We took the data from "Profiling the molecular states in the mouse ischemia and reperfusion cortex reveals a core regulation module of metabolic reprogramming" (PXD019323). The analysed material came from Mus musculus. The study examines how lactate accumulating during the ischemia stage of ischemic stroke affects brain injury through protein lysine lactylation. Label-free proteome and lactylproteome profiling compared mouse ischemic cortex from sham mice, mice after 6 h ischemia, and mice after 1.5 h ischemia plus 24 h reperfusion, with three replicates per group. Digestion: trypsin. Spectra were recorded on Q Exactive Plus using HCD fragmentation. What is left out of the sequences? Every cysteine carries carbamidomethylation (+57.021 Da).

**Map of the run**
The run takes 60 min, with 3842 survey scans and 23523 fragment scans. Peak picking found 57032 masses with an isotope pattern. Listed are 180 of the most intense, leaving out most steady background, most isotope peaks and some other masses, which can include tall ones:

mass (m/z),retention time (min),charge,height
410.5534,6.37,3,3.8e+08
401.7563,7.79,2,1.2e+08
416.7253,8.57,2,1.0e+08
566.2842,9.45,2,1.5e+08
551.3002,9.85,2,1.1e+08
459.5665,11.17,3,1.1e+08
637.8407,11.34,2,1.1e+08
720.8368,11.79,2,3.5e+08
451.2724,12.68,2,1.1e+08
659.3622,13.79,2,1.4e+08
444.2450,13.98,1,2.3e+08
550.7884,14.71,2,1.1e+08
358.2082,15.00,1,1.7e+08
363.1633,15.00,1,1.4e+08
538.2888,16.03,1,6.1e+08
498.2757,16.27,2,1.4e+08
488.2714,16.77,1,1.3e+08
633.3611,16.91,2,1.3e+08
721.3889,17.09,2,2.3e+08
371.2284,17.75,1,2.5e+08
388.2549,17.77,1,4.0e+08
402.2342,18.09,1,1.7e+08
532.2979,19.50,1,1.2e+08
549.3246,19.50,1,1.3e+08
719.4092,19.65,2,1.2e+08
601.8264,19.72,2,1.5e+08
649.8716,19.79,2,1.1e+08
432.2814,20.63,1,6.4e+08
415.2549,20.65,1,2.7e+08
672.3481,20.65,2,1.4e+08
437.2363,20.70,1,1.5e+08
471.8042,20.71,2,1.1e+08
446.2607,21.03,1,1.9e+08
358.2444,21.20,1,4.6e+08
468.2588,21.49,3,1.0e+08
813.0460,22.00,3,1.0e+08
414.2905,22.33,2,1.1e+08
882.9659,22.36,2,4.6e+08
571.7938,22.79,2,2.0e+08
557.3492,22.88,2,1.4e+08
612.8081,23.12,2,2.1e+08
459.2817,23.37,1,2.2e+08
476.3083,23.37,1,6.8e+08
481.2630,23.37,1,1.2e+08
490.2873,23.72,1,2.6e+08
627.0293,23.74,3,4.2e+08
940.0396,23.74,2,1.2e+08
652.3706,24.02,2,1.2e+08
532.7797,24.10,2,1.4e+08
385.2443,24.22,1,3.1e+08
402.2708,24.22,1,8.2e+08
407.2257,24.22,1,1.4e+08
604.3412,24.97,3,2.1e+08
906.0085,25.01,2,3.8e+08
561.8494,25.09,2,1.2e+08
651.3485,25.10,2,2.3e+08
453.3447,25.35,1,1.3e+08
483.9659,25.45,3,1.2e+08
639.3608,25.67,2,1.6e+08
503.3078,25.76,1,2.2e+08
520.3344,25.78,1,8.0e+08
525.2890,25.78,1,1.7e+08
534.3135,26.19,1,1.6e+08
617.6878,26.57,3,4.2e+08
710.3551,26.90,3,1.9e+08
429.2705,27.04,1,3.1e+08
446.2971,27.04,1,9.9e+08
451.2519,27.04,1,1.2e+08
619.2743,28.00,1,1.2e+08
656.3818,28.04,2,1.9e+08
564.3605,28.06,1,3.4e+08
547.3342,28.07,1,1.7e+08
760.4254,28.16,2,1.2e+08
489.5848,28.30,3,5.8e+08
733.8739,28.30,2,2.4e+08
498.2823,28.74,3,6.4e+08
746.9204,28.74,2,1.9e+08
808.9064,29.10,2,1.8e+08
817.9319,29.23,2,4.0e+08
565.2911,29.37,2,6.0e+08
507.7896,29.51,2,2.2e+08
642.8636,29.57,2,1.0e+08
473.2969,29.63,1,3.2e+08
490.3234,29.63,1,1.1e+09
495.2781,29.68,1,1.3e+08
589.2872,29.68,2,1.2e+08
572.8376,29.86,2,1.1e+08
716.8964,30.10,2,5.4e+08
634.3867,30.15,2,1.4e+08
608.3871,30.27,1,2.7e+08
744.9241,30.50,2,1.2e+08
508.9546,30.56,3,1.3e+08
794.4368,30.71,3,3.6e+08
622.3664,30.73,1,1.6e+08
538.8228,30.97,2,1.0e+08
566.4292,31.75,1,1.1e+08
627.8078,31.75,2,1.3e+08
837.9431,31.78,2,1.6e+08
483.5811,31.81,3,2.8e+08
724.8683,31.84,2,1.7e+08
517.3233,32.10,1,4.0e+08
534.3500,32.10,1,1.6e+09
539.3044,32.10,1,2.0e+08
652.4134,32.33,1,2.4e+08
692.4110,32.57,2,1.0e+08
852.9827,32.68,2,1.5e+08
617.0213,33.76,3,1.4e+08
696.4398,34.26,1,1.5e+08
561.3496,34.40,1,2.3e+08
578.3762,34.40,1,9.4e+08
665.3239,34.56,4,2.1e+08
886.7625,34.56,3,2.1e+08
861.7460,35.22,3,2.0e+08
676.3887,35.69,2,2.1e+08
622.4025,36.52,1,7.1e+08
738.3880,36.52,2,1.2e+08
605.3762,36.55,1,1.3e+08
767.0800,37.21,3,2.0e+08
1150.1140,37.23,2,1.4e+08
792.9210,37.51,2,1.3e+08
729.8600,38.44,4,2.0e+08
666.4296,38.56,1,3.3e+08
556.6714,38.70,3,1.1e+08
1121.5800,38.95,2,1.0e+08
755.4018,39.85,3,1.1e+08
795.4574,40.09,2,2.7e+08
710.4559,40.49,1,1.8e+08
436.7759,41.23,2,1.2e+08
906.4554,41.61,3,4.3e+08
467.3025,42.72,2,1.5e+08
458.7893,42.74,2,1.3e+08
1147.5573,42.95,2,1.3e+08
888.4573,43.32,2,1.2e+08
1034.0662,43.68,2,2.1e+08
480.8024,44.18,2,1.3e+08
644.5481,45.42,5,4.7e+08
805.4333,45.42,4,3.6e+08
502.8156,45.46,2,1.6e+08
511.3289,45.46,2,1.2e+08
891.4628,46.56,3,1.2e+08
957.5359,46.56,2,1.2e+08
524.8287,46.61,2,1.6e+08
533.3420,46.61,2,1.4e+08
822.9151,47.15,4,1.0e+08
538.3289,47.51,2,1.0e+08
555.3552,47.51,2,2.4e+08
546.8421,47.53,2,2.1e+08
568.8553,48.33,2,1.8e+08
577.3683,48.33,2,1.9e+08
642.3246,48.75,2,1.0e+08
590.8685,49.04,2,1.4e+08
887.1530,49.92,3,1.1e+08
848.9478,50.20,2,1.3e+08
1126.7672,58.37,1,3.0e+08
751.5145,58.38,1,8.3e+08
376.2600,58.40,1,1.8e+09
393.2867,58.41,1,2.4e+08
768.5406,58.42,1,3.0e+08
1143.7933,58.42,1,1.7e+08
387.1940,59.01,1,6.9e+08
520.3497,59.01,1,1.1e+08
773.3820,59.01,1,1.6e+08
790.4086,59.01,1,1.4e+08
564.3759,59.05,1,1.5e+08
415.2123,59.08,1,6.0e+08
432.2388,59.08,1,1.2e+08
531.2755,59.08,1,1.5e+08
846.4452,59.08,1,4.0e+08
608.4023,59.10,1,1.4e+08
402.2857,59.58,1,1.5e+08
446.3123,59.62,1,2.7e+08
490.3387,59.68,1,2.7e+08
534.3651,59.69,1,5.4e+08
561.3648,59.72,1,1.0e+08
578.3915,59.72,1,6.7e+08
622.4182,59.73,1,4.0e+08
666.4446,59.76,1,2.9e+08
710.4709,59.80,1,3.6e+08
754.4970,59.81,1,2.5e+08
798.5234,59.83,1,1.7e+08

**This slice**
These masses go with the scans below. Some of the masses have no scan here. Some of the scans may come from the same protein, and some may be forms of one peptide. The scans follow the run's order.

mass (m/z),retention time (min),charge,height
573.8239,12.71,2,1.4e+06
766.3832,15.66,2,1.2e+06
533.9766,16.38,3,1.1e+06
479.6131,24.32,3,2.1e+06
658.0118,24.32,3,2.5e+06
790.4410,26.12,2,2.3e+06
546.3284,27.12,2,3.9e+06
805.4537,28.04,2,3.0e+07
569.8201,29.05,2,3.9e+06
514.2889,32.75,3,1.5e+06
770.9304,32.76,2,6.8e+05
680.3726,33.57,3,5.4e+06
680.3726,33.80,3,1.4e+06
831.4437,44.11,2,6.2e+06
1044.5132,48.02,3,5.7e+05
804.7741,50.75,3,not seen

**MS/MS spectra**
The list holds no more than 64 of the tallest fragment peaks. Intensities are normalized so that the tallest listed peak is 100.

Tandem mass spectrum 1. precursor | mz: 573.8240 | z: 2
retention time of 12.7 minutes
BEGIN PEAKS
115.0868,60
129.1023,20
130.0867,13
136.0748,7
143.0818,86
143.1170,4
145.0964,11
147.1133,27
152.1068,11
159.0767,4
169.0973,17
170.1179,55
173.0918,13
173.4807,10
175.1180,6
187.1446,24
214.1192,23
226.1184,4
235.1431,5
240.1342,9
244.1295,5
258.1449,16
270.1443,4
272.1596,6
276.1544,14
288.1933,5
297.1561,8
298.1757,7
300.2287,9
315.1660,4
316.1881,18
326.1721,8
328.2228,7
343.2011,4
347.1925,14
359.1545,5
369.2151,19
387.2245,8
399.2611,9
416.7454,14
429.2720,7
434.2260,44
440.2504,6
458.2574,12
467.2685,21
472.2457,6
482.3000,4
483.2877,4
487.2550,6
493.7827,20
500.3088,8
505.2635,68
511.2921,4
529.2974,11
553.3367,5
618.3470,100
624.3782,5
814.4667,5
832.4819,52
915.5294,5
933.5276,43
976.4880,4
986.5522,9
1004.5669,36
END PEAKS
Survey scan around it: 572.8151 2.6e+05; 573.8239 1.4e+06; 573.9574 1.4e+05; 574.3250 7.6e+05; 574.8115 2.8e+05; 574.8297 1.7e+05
Sequence: AAATK[hydroxyisobutyryl]LASAEK
How sure: 0.90
From: Rho GTPase-activating protein 35 (Arhgap35, Q91YM2)
Fragment assignments: 147.1133 y1; 276.1544 y2; 347.1925 y3; 434.2260 y4; 505.2635 y5; 618.3470 y6; 832.4819 y7; 416.7454 y7^2; 933.5276 y8; 467.2685 y8^2; 1004.5669 y9; 143.0818 b2; 214.1192 b3; 315.1660 b4; 529.2974 b5; 129.1023 y1-H2O; 130.0867 y1-NH3; 258.1449 y2-H2O; 487.2550 y5-H2O; 244.1295 y5-H2O^2; 814.4667 y7-H2O; 458.2574 y8-H2O^2; 986.5522 y9-H2O; 493.7827 y9-H2O^2; 297.1561 b4-H2O; 511.2921 b5-H2O; 624.3782 b6-H2O; 115.0868 a2; 145.0964 internal AT-CO; 159.0767 internal AS; 173.0918 internal AT; 272.1596 internal LAS; 288.1933 internal TK[hydroxyisobutyryl]-CO; 298.1757 internal TK[hydroxyisobutyryl]-H2O; 300.2287 internal K[hydroxyisobutyryl]L-CO; 316.1881 internal TK[hydroxyisobutyryl]; 328.2228 internal K[hydroxyisobutyryl]L; 343.2011 internal LASA; 359.1545 internal ASAE; 369.2151 internal ATK[hydroxyisobutyryl]-H2O; 387.2245 internal ATK[hydroxyisobutyryl]; 399.2611 internal K[hydroxyisobutyryl]LA; 429.2720 internal TK[hydroxyisobutyryl]L; 500.3088 internal ATK[hydroxyisobutyryl]L

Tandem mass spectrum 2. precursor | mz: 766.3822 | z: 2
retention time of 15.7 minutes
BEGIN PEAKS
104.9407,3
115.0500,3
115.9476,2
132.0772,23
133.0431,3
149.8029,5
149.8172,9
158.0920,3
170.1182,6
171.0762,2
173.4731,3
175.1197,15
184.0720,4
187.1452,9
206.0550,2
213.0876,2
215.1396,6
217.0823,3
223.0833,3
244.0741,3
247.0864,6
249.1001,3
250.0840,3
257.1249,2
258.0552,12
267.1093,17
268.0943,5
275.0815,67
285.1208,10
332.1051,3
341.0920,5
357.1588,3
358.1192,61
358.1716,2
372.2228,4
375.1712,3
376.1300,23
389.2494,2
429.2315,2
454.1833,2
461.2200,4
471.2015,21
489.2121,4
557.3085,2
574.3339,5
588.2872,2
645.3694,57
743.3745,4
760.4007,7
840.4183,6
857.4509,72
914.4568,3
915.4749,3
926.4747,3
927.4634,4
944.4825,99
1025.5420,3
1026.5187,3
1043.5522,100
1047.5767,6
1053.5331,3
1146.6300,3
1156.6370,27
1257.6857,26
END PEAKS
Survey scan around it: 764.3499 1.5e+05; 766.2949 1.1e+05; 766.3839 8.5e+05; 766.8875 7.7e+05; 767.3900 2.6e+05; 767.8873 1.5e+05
Sequence: NCTIVSPDAGGAK[hydroxyisobutyryl]R
How sure: 0.90
From: Ribose-phosphate pyrophosphokinase 1 (Prps1, Q9D7G0)
Fragment assignments: 175.1197 y1; 389.2494 y2; 574.3339 y5; 645.3694 y6; 760.4007 y7; 857.4509 y8; 429.2315 y8^2; 944.4825 y9; 1043.5522 y10; 1156.6370 y11; 1257.6857 y12; 275.0815 b2; 376.1300 b3; 489.2121 b4; 588.2872 b5; 158.0920 y1-NH3; 372.2228 y2-NH3; 557.3085 y5-NH3; 743.3745 y7-NH3; 840.4183 y8-NH3; 926.4747 y9-H2O; 927.4634 y9-NH3; 1025.5420 y10-H2O; 1026.5187 y10-NH3; 258.0552 b2-NH3; 358.1192 b3-H2O; 471.2015 b4-H2O; 247.0864 a2; 461.2200 a4; 115.0500 internal GG; 187.1452 internal TI-CO; 213.0876 internal PD; 215.1396 internal TI; 257.1249 internal AGGA; 357.1588 internal CTI-H2O; 375.1712 internal CTI; 133.0431 C(cam) immonium

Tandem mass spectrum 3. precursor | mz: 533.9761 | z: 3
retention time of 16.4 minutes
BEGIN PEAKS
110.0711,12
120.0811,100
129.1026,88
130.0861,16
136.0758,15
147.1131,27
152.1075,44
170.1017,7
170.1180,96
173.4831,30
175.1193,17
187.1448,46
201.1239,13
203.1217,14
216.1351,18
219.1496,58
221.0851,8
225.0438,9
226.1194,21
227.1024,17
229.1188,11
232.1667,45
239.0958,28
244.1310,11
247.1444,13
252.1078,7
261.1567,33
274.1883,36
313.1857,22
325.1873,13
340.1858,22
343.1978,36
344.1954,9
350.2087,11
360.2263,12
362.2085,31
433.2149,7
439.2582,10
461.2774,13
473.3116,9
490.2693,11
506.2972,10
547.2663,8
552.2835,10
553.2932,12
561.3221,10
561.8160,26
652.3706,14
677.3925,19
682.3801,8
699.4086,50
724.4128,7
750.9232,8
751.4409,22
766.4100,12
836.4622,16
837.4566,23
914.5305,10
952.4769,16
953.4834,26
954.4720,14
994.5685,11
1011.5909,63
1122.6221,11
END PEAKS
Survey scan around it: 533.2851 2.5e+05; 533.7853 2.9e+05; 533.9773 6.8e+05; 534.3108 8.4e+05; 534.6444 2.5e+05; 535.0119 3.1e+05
Sequence: VFK[hydroxyisobutyryl]QPSKPEIVNK
How sure: 0.90
From: CD166 antigen (Alcam, Q61490)
Fragment assignments: 147.1131 y1; 261.1567 y2; 360.2263 y3; 473.3116 y4; 699.4086 y6; 350.2087 y6^2; 914.5305 y8; 1011.5909 y9; 506.2972 y9^2; 677.3925 y11^2; 750.9232 y12^2; 247.1444 b2; 461.2774 b3; 129.1026 y1-H2O; 130.0861 y1-NH3; 244.1310 y2-NH3; 343.1978 y3-NH3; 682.3801 y6-NH3; 994.5685 y9-NH3; 1122.6221 y10-NH3; 561.3221 y10-H2O^2; 561.8160 y10-NH3^2; 219.1496 a2; 313.1857 internal PSK; 340.1858 internal PEI; 439.2582 internal PEIV; 490.2693 internal FK[hydroxyisobutyryl]Q; 652.3706 internal PSKPEI; 120.0811 F immonium

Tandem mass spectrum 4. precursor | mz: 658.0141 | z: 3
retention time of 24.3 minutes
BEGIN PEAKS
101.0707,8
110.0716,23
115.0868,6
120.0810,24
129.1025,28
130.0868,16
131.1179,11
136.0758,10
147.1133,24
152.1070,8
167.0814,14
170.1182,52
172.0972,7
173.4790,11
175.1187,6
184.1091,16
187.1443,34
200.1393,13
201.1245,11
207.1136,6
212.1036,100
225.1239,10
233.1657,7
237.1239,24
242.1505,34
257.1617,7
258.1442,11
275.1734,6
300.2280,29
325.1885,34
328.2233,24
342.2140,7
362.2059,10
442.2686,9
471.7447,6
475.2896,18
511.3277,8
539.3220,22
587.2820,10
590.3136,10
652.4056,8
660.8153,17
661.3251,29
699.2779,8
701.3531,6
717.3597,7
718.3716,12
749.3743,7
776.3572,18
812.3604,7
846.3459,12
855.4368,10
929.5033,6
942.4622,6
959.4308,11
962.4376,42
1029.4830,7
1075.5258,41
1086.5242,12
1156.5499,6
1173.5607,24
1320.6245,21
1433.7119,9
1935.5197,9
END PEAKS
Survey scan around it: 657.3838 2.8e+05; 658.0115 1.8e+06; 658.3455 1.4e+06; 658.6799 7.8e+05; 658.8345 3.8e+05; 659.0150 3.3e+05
Sequence: PNIK[hydroxyisobutyryl]IFSGSSHQDLSQK
How sure: 0.45
Could also be: PNIK[hydroxyisobutyryl]LFSGSSHQDLSQK (0.45)
The I/L forms fit the peaks equally well.
From: Ribose-phosphate pyrophosphokinase 1 (Prps1, Q9D7G0)
Fragment assignments for the leading candidate: 147.1133 y1; 275.1734 y2; 362.2059 y3; 475.2896 y4; 590.3136 y5; 718.3716 y6; 855.4368 y7; 942.4622 y8; 1086.5242 y10; 1173.5607 y11; 587.2820 y11^2; 1320.6245 y12; 660.8153 y12^2; 1433.7119 y13; 717.3597 y13^2; 212.1036 b2; 325.1885 b3; 539.3220 b4; 652.4056 b5; 749.3743 b13^2; 129.1025 y1-H2O; 130.0868 y1-NH3; 257.1617 y2-H2O; 258.1442 y2-NH3; 701.3531 y6-NH3; 184.1091 a2; 511.3277 a4; 201.1245 internal LS; 300.2280 internal IK[hydroxyisobutyryl]-CO; 328.2233 internal IK[hydroxyisobutyryl]; 442.2686 internal NIK[hydroxyisobutyryl]; 101.0707 Q immonium; 110.0716 H immonium; 120.0810 F immonium

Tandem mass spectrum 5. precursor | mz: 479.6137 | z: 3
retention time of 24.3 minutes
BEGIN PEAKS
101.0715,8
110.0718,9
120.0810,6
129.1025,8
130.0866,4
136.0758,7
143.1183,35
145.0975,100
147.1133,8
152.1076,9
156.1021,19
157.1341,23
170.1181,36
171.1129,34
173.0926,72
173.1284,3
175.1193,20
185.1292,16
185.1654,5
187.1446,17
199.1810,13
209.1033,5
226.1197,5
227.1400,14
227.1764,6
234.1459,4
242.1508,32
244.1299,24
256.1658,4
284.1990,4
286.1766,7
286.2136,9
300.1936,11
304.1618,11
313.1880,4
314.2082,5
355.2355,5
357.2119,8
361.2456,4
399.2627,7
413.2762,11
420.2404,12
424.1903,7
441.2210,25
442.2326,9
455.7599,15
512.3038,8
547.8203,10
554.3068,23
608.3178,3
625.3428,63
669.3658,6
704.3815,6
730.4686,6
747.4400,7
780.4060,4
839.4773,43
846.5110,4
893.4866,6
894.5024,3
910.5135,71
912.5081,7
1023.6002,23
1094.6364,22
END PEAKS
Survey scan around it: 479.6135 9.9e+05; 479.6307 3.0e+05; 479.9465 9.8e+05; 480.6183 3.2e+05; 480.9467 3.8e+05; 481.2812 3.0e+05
Sequence: TAAVALAK[hydroxyisobutyryl]AIHER
How sure: 0.90
From: FHF complex subunit HOOK interacting protein 2A (Fhip2a, Q8CDM8)
Fragment assignments: 175.1193 y1; 304.1618 y2; 441.2210 y3; 554.3068 y4; 625.3428 y5; 839.4773 y6; 420.2404 y6^2; 910.5135 y7; 455.7599 y7^2; 1023.6002 y8; 512.3038 y8^2; 1094.6364 y9; 547.8203 y9^2; 173.0926 b2; 244.1299 b3; 424.1903 y3-NH3; 608.3178 y5-NH3; 893.4866 y7-NH3; 226.1197 b3-H2O; 145.0975 a2; 143.1183 internal AV-CO; 157.1341 internal AL-CO; 171.1129 internal AV; 185.1292 internal AL; 242.1508 internal AAV; 256.1658 internal ALA; 284.1990 internal VAL; 286.1766 internal AK[hydroxyisobutyryl]; 313.1880 internal AAVA; 355.2355 internal AVAL; 357.2119 internal AK[hydroxyisobutyryl]A; 399.2627 internal LAK[hydroxyisobutyryl]; 110.0718 H immonium

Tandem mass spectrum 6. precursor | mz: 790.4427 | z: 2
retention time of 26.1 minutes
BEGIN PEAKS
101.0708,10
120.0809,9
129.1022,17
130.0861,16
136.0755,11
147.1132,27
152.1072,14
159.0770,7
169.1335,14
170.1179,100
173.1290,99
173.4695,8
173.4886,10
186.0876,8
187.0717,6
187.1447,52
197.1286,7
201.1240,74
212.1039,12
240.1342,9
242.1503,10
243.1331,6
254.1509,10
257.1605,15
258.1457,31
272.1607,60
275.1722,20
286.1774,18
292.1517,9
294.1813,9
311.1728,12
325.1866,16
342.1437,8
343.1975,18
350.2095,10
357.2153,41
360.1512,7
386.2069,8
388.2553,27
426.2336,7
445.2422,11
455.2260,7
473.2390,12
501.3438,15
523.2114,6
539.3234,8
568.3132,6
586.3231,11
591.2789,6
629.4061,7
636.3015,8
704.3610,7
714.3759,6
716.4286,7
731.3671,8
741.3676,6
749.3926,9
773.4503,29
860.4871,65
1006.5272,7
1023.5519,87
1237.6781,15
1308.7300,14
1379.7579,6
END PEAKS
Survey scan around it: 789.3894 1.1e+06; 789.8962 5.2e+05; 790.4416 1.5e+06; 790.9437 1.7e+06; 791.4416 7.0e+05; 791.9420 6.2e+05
Sequence: SIAAK[hydroxyisobutyryl]YSGSQLLQK
How sure: 0.90
From: Voltage-dependent calcium channel subunit alpha-2/delta-3 (Cacna2d3, Q9Z1L5)
Fragment assignments: 147.1132 y1; 275.1722 y2; 388.2553 y3; 501.3438 y4; 629.4061 y5; 716.4286 y6; 773.4503 y7; 860.4871 y8; 1023.5519 y9; 1237.6781 y10; 1308.7300 y11; 1379.7579 y12; 201.1240 b2; 272.1607 b3; 343.1975 b4; 129.1022 y1-H2O; 130.0861 y1-NH3; 257.1605 y2-H2O; 258.1457 y2-NH3; 1006.5272 y9-NH3; 254.1509 b3-H2O; 325.1866 b4-H2O; 539.3234 b5-H2O; 173.1290 a2; 242.1503 internal QL; 286.1774 internal AK[hydroxyisobutyryl]; 357.2153 internal AAK[hydroxyisobutyryl]; 360.1512 internal SGSQ; 386.2069 internal GSQL; 101.0708 Q immonium; 136.0755 Y immonium

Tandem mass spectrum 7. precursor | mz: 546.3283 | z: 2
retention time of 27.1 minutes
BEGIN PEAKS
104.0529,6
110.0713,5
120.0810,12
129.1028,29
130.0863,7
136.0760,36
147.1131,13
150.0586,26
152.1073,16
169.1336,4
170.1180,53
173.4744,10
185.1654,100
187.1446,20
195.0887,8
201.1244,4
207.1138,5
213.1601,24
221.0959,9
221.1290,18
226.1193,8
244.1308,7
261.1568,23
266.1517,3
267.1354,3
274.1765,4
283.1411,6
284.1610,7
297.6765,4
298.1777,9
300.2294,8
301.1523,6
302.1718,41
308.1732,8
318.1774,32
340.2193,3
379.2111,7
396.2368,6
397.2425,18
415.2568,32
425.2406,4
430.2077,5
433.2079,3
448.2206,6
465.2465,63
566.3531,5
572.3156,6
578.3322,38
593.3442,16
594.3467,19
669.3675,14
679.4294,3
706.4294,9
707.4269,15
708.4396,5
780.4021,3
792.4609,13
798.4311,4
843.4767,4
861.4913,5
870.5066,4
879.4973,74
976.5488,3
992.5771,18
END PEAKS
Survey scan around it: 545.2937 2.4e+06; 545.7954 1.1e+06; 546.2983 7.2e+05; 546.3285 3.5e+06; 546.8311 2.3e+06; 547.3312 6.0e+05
Sequence: VLSK[hydroxyisobutyryl]IFGNK
How sure: 0.90
From: ADP-ribosylation factor 6 (Arf6, P62331)
Fragment assignments: 147.1131 y1; 261.1568 y2; 318.1774 y3; 465.2465 y4; 578.3322 y5; 792.4609 y6; 879.4973 y7; 992.5771 y8; 213.1601 b2; 129.1028 y1-H2O; 130.0863 y1-NH3; 244.1308 y2-NH3; 301.1523 y3-NH3; 448.2206 y4-NH3; 861.4913 y7-H2O; 185.1654 a2; 201.1244 internal LS; 274.1765 internal SK[hydroxyisobutyryl]-CO; 284.1610 internal SK[hydroxyisobutyryl]-H2O; 302.1718 internal SK[hydroxyisobutyryl]; 397.2425 internal LSK[hydroxyisobutyryl]-H2O; 415.2568 internal LSK[hydroxyisobutyryl]; 120.0810 F immonium

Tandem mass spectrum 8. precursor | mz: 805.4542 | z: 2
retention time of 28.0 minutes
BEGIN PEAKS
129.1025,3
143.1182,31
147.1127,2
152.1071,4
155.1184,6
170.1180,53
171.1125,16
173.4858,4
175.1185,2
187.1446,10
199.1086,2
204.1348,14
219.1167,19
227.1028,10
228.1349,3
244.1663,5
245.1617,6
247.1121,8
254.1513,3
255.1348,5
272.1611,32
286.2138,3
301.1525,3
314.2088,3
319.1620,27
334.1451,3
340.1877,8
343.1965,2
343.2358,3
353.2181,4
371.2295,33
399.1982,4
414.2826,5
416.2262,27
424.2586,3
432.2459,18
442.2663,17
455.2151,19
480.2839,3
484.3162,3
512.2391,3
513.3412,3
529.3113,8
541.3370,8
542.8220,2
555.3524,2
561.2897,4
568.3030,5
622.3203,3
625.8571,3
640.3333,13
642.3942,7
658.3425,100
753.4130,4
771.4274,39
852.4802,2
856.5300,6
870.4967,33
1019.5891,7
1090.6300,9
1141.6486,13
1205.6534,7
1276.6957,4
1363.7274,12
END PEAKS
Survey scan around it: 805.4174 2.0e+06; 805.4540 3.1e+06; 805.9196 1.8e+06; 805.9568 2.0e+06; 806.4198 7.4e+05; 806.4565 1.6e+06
Sequence: unidentified

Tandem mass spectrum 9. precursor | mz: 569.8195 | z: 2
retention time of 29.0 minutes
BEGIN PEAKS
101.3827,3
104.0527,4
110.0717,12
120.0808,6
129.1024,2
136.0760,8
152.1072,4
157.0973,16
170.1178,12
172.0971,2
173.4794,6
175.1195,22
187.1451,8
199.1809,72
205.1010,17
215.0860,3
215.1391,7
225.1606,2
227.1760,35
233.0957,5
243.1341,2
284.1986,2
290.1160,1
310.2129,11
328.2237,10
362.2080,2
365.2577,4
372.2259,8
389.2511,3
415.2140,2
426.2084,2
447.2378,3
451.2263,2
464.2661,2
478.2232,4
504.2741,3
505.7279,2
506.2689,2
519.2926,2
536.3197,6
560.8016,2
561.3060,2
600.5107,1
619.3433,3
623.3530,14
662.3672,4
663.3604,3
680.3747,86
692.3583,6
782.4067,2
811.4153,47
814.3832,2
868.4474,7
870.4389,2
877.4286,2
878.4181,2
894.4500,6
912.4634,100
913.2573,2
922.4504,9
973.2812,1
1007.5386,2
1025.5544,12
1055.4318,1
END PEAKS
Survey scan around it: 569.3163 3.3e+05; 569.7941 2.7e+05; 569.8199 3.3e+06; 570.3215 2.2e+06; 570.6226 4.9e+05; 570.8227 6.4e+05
Sequence: LLTMGSFK[hydroxyisobutyryl]R
How sure: 0.90
From: Voltage-dependent calcium channel subunit alpha-2/delta-3 (Cacna2d3, Q9Z1L5)
Fragment assignments: 175.1195 y1; 389.2511 y2; 536.3197 y3; 623.3530 y4; 680.3747 y5; 811.4153 y6; 912.4634 y7; 1025.5544 y8; 227.1760 b2; 328.2237 b3; 372.2259 y2-NH3; 519.2926 y3-NH3; 662.3672 y5-H2O; 894.4500 y7-H2O; 1007.5386 y8-H2O; 504.2741 y8-H2O^2; 310.2129 b3-H2O; 199.1809 a2; 561.3060 p-NH3^2; 187.1451 internal LT-CO; 205.1010 internal TM-CO; 215.0860 internal TM-H2O; 215.1391 internal LT; 233.0957 internal TM; 290.1160 internal TMG; 362.2080 internal FK[hydroxyisobutyryl]; 104.0527 M immonium; 120.0808 F immonium

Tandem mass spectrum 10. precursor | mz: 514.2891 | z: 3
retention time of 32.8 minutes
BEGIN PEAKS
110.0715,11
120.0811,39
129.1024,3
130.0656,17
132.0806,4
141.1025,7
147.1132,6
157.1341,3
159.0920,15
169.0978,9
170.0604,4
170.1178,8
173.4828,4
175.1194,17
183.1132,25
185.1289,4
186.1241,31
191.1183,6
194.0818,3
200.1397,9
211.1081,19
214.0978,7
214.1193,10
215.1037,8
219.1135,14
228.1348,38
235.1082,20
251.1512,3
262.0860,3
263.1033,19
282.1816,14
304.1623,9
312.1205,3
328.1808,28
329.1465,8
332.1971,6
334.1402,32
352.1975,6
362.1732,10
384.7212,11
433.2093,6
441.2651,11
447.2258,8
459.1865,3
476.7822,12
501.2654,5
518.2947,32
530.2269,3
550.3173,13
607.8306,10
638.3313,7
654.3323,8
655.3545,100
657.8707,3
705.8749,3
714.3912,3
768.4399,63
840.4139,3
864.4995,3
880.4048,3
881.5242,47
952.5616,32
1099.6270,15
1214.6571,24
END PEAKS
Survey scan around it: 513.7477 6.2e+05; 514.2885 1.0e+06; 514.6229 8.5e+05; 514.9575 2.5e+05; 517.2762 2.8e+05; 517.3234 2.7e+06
Sequence: LNVDFALIHK[hydroxyisobutyryl]ER
How sure: 0.90
From: Ribose-phosphate pyrophosphokinase 1 (Prps1, Q9D7G0)
Fragment assignments: 175.1194 y1; 304.1623 y2; 518.2947 y3; 655.3545 y4; 328.1808 y4^2; 768.4399 y5; 384.7212 y5^2; 881.5242 y6; 441.2651 y6^2; 952.5616 y7; 476.7822 y7^2; 1099.6270 y8; 550.3173 y8^2; 1214.6571 y9; 607.8306 y9^2; 714.3912 y11^2; 228.1348 b2; 501.2654 y3-NH3; 638.3313 y4-NH3; 864.4995 y6-NH3; 705.8749 y11-NH3^2; 211.1081 b2-NH3; 200.1397 a2; 157.1341 internal AL-CO; 185.1289 internal AL; 186.1241 internal NV-CO; 191.1183 internal FA-CO; 214.1193 internal NV; 215.1037 internal VD; 219.1135 internal FA; 235.1082 internal DF-CO; 251.1512 internal IH; 263.1033 internal DF; 329.1465 internal NVD; 332.1971 internal FAL; 334.1402 internal DFA; 352.1975 internal HK[hydroxyisobutyryl]; 362.1732 internal VDF; 433.2093 internal VDFA; 447.2258 internal DFAL; 110.0715 H immonium; 120.0811 F immonium

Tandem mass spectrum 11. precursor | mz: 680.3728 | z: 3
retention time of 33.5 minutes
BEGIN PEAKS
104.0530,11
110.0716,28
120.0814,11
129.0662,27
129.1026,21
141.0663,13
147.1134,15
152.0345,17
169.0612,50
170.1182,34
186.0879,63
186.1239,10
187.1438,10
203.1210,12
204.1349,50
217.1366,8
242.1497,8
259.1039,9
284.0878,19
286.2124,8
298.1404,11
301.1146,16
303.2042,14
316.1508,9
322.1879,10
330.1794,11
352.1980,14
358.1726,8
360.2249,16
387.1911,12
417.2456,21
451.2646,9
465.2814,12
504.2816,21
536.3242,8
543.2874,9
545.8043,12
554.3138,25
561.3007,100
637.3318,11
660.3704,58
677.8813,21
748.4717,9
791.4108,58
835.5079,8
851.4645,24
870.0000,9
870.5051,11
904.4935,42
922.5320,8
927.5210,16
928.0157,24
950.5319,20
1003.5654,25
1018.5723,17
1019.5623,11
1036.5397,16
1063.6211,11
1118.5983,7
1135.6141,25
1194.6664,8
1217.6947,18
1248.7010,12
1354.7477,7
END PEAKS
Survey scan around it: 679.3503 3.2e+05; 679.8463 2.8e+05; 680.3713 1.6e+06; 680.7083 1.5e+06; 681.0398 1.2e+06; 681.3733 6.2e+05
Sequence: none found

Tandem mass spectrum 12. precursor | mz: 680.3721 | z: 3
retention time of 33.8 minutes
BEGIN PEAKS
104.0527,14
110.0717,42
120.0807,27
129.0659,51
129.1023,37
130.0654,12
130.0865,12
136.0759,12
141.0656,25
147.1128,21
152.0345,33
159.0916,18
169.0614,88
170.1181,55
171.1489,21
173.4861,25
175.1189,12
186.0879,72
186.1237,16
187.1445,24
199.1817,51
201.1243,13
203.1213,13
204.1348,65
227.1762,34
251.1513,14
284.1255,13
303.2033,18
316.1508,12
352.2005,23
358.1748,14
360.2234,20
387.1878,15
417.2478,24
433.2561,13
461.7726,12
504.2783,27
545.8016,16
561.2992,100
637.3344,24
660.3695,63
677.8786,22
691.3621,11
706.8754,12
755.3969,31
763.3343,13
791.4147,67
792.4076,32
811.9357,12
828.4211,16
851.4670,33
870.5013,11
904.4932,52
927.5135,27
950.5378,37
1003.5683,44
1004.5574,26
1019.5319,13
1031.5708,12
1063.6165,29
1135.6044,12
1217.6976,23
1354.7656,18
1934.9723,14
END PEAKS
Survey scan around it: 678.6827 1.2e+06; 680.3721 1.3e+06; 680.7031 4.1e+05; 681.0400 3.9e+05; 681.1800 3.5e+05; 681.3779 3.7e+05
Sequence: QKQPEIGPASVMVGNLVSGK
How sure: 0.35
Could also be: QK[hydroxyisobutyryl]QPGVGPASVM[Oxidation]VGNLVAGK (0.30); something else (0.35)
The fragments do not clearly separate these candidates.
Fragment assignments for the leading candidate: 147.1128 y1; 204.1348 y2; 904.4932 y9; 1003.5683 y10; 545.8016 y11^2; 1135.6044 b11; 129.1023 y1-H2O; 130.0865 y1-NH3; 186.1237 y2-H2O; 120.0807 b2-H2O^2; 104.0527 M immonium

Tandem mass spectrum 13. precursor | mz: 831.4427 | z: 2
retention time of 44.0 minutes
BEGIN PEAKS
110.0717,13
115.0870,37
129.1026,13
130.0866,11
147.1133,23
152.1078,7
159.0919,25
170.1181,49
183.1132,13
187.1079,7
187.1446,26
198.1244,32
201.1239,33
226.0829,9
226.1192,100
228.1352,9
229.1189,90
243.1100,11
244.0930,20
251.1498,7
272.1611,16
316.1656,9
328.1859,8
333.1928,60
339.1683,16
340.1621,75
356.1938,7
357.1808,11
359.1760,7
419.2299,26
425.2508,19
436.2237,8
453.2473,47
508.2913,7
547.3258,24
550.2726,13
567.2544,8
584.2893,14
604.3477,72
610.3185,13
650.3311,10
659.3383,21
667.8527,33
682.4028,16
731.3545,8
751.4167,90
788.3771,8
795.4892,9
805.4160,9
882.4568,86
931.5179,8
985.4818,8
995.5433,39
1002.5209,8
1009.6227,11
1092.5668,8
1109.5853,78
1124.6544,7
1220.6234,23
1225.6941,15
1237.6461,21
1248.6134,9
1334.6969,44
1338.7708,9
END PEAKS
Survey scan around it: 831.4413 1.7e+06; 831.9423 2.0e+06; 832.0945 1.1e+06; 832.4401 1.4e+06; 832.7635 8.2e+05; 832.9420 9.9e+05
Sequence: LDVPQNLMFGK[hydroxyisobutyryl]WK
How sure: 0.90
From: CD166 antigen (Alcam, Q61490)
Fragment assignments: 147.1133 y1; 333.1928 y2; 547.3258 y3; 604.3477 y4; 751.4167 y5; 882.4568 y6; 995.5433 y7; 1109.5853 y8; 1237.6461 y9; 1334.6969 y10; 667.8527 y10^2; 229.1189 b2; 328.1859 b3; 129.1026 y1-H2O; 130.0866 y1-NH3; 316.1656 y2-NH3; 1092.5668 y8-NH3; 1220.6234 y9-NH3; 659.3383 y10-NH3^2; 201.1239 a2; 198.1244 internal PQ-CO; 226.1192 internal PQ; 228.1352 internal NL; 243.1100 internal QN; 272.1611 internal GK[hydroxyisobutyryl]; 340.1621 internal PQN; 356.1938 internal QNL; 359.1760 internal NLM; 419.2299 internal FGK[hydroxyisobutyryl]; 453.2473 internal PQNL; 550.2726 internal MFGK[hydroxyisobutyryl]; 584.2893 internal PQNLM; 731.3545 internal PQNLMF; 159.0919 W immonium

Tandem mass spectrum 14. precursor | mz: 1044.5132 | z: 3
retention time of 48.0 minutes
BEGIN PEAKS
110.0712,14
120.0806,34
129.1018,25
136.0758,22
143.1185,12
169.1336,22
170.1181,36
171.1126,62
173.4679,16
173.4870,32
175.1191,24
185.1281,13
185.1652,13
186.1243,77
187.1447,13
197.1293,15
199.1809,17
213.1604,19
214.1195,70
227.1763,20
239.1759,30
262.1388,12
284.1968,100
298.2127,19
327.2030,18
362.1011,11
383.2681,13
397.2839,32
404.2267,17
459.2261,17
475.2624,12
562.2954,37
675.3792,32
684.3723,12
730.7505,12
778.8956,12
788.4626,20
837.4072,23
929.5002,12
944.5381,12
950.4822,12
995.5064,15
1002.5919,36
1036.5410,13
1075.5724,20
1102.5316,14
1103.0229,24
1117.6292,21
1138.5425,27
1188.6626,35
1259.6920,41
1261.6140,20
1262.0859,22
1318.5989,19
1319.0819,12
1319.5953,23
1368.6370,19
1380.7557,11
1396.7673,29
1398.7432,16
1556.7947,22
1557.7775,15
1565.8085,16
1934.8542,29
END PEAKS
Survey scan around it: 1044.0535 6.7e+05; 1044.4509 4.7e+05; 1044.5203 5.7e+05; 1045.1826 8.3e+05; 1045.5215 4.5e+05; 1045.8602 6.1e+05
Sequence: VAILVDDMADTCGTICHAADK[hydroxyisobutyryl]LLSAGATR
How sure: 0.90
From: Ribose-phosphate pyrophosphokinase 1 (Prps1, Q9D7G0)
Fragment assignments: 175.1191 y1; 404.2267 y4; 475.2624 y5; 562.2954 y6; 675.3792 y7; 788.4626 y8; 1002.5919 y9; 1117.6292 y10; 1188.6626 y11; 1259.6920 y12; 1396.7673 y13; 1556.7947 y14; 778.8956 y14^2; 1102.5316 y20^2; 1318.5989 y24^2; 171.1126 b2; 284.1968 b3; 397.2839 b4; 143.1185 a2; 298.2127 internal AIL; 362.1011 internal DDM; 110.0712 H immonium

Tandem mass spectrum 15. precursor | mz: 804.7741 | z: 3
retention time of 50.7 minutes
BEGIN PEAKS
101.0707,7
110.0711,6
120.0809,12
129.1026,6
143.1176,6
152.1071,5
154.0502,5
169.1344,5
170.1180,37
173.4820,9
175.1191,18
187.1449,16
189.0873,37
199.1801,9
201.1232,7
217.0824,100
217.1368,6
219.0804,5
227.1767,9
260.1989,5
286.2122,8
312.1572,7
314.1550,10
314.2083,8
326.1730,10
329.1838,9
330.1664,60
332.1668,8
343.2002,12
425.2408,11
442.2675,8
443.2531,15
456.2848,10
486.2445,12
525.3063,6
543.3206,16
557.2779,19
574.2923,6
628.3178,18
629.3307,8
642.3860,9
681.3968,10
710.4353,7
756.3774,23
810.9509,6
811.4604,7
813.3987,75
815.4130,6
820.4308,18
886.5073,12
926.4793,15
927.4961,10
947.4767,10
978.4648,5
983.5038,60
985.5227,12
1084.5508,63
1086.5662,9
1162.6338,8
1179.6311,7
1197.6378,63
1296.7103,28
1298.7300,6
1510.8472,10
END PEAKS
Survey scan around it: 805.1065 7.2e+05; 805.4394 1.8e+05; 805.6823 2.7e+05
Sequence: SEILMSLQK[hydroxyisobutyryl]VLTGLGGAAASSHR
How sure: 0.90
From: HEAT repeat-containing protein 5B (Heatr5b, Q8C547)
Fragment assignments: 175.1191 y1; 486.2445 y4; 557.2779 y5; 628.3178 y6; 756.3774 y8; 813.3987 y9; 926.4793 y10; 983.5038 y11; 1084.5508 y12; 1197.6378 y13; 1296.7103 y14; 1510.8472 y15; 985.5227 y19^2; 217.0824 b2; 330.1664 b3; 443.2531 b4; 574.2923 b5; 1179.6311 y13-H2O; 810.9509 y16-H2O^2; 312.1572 b3-H2O; 425.2408 b4-H2O; 189.0873 a2; 199.1801 internal IL-CO; 201.1232 internal SL; 219.0804 internal MS; 227.1767 internal IL; 286.2122 internal K[hydroxyisobutyryl]V-CO; 314.1550 internal LMS-H2O; 314.2083 internal K[hydroxyisobutyryl]V; 329.1838 internal SLQ; 332.1668 internal LMS; 343.2002 internal QK[hydroxyisobutyryl]; 442.2675 internal QK[hydroxyisobutyryl]V; 456.2848 internal LQK[hydroxyisobutyryl]; 101.0707 Q immonium; 110.0711 H immonium

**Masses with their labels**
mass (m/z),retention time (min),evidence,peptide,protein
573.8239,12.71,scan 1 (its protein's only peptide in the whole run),AAATK[hydroxyisobutyryl]LASAEK,Arhgap35 (rests on one peptide)
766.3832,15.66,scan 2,NCTIVSPDAGGAK[hydroxyisobutyryl]R,Prps1
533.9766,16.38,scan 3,VFK[hydroxyisobutyryl]QPSKPEIVNK,Alcam
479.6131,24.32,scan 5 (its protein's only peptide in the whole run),TAAVALAK[hydroxyisobutyryl]AIHER,Fhip2a (rests on one peptide)
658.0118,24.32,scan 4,PNIK[hydroxyisobutyryl]IFSGSSHQDLSQK (I or L uncertain),Prps1
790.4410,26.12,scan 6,SIAAK[hydroxyisobutyryl]YSGSQLLQK,Cacna2d3
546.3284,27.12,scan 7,VLSK[hydroxyisobutyryl]IFGNK,Arf6
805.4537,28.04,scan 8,unknown,-
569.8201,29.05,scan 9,LLTMGSFK[hydroxyisobutyryl]R,Cacna2d3
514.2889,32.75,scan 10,LNVDFALIHK[hydroxyisobutyryl]ER,Prps1
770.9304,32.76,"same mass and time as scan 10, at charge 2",LNVDFALIHK[hydroxyisobutyryl]ER,Prps1
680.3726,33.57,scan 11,unknown,-
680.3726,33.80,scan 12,QKQPEIGPASVMVGNLVSGK (only a guess),-
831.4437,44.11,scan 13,LDVPQNLMFGK[hydroxyisobutyryl]WK,Alcam
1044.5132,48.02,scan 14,VAILVDDMADTCGTICHAADK[hydroxyisobutyryl]LLSAGATR,Prps1
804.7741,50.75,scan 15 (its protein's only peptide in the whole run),SEILMSLQK[hydroxyisobutyryl]VLTGLGGAAASSHR,Heatr5b (rests on one peptide)

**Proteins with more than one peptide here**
- Scans 2, 4, 10 and 14: 4 peptides of Ribose-phosphate pyrophosphokinase 1 (Prps1, Q9D7G0). These scans cover residues 2-18, 164-177, 185-196 and 215-243 of its 318 residues.
- Scans 3 and 13: 2 peptides of CD166 antigen (Alcam, Q61490). These scans cover residues 45-57 and 130-142 of its 583 residues.
- Scans 6 and 9: 2 peptides of Voltage-dependent calcium channel subunit alpha-2/delta-3 (Cacna2d3, Q9Z1L5). These scans cover residues 55-68 and 889-897 of its 1091 residues.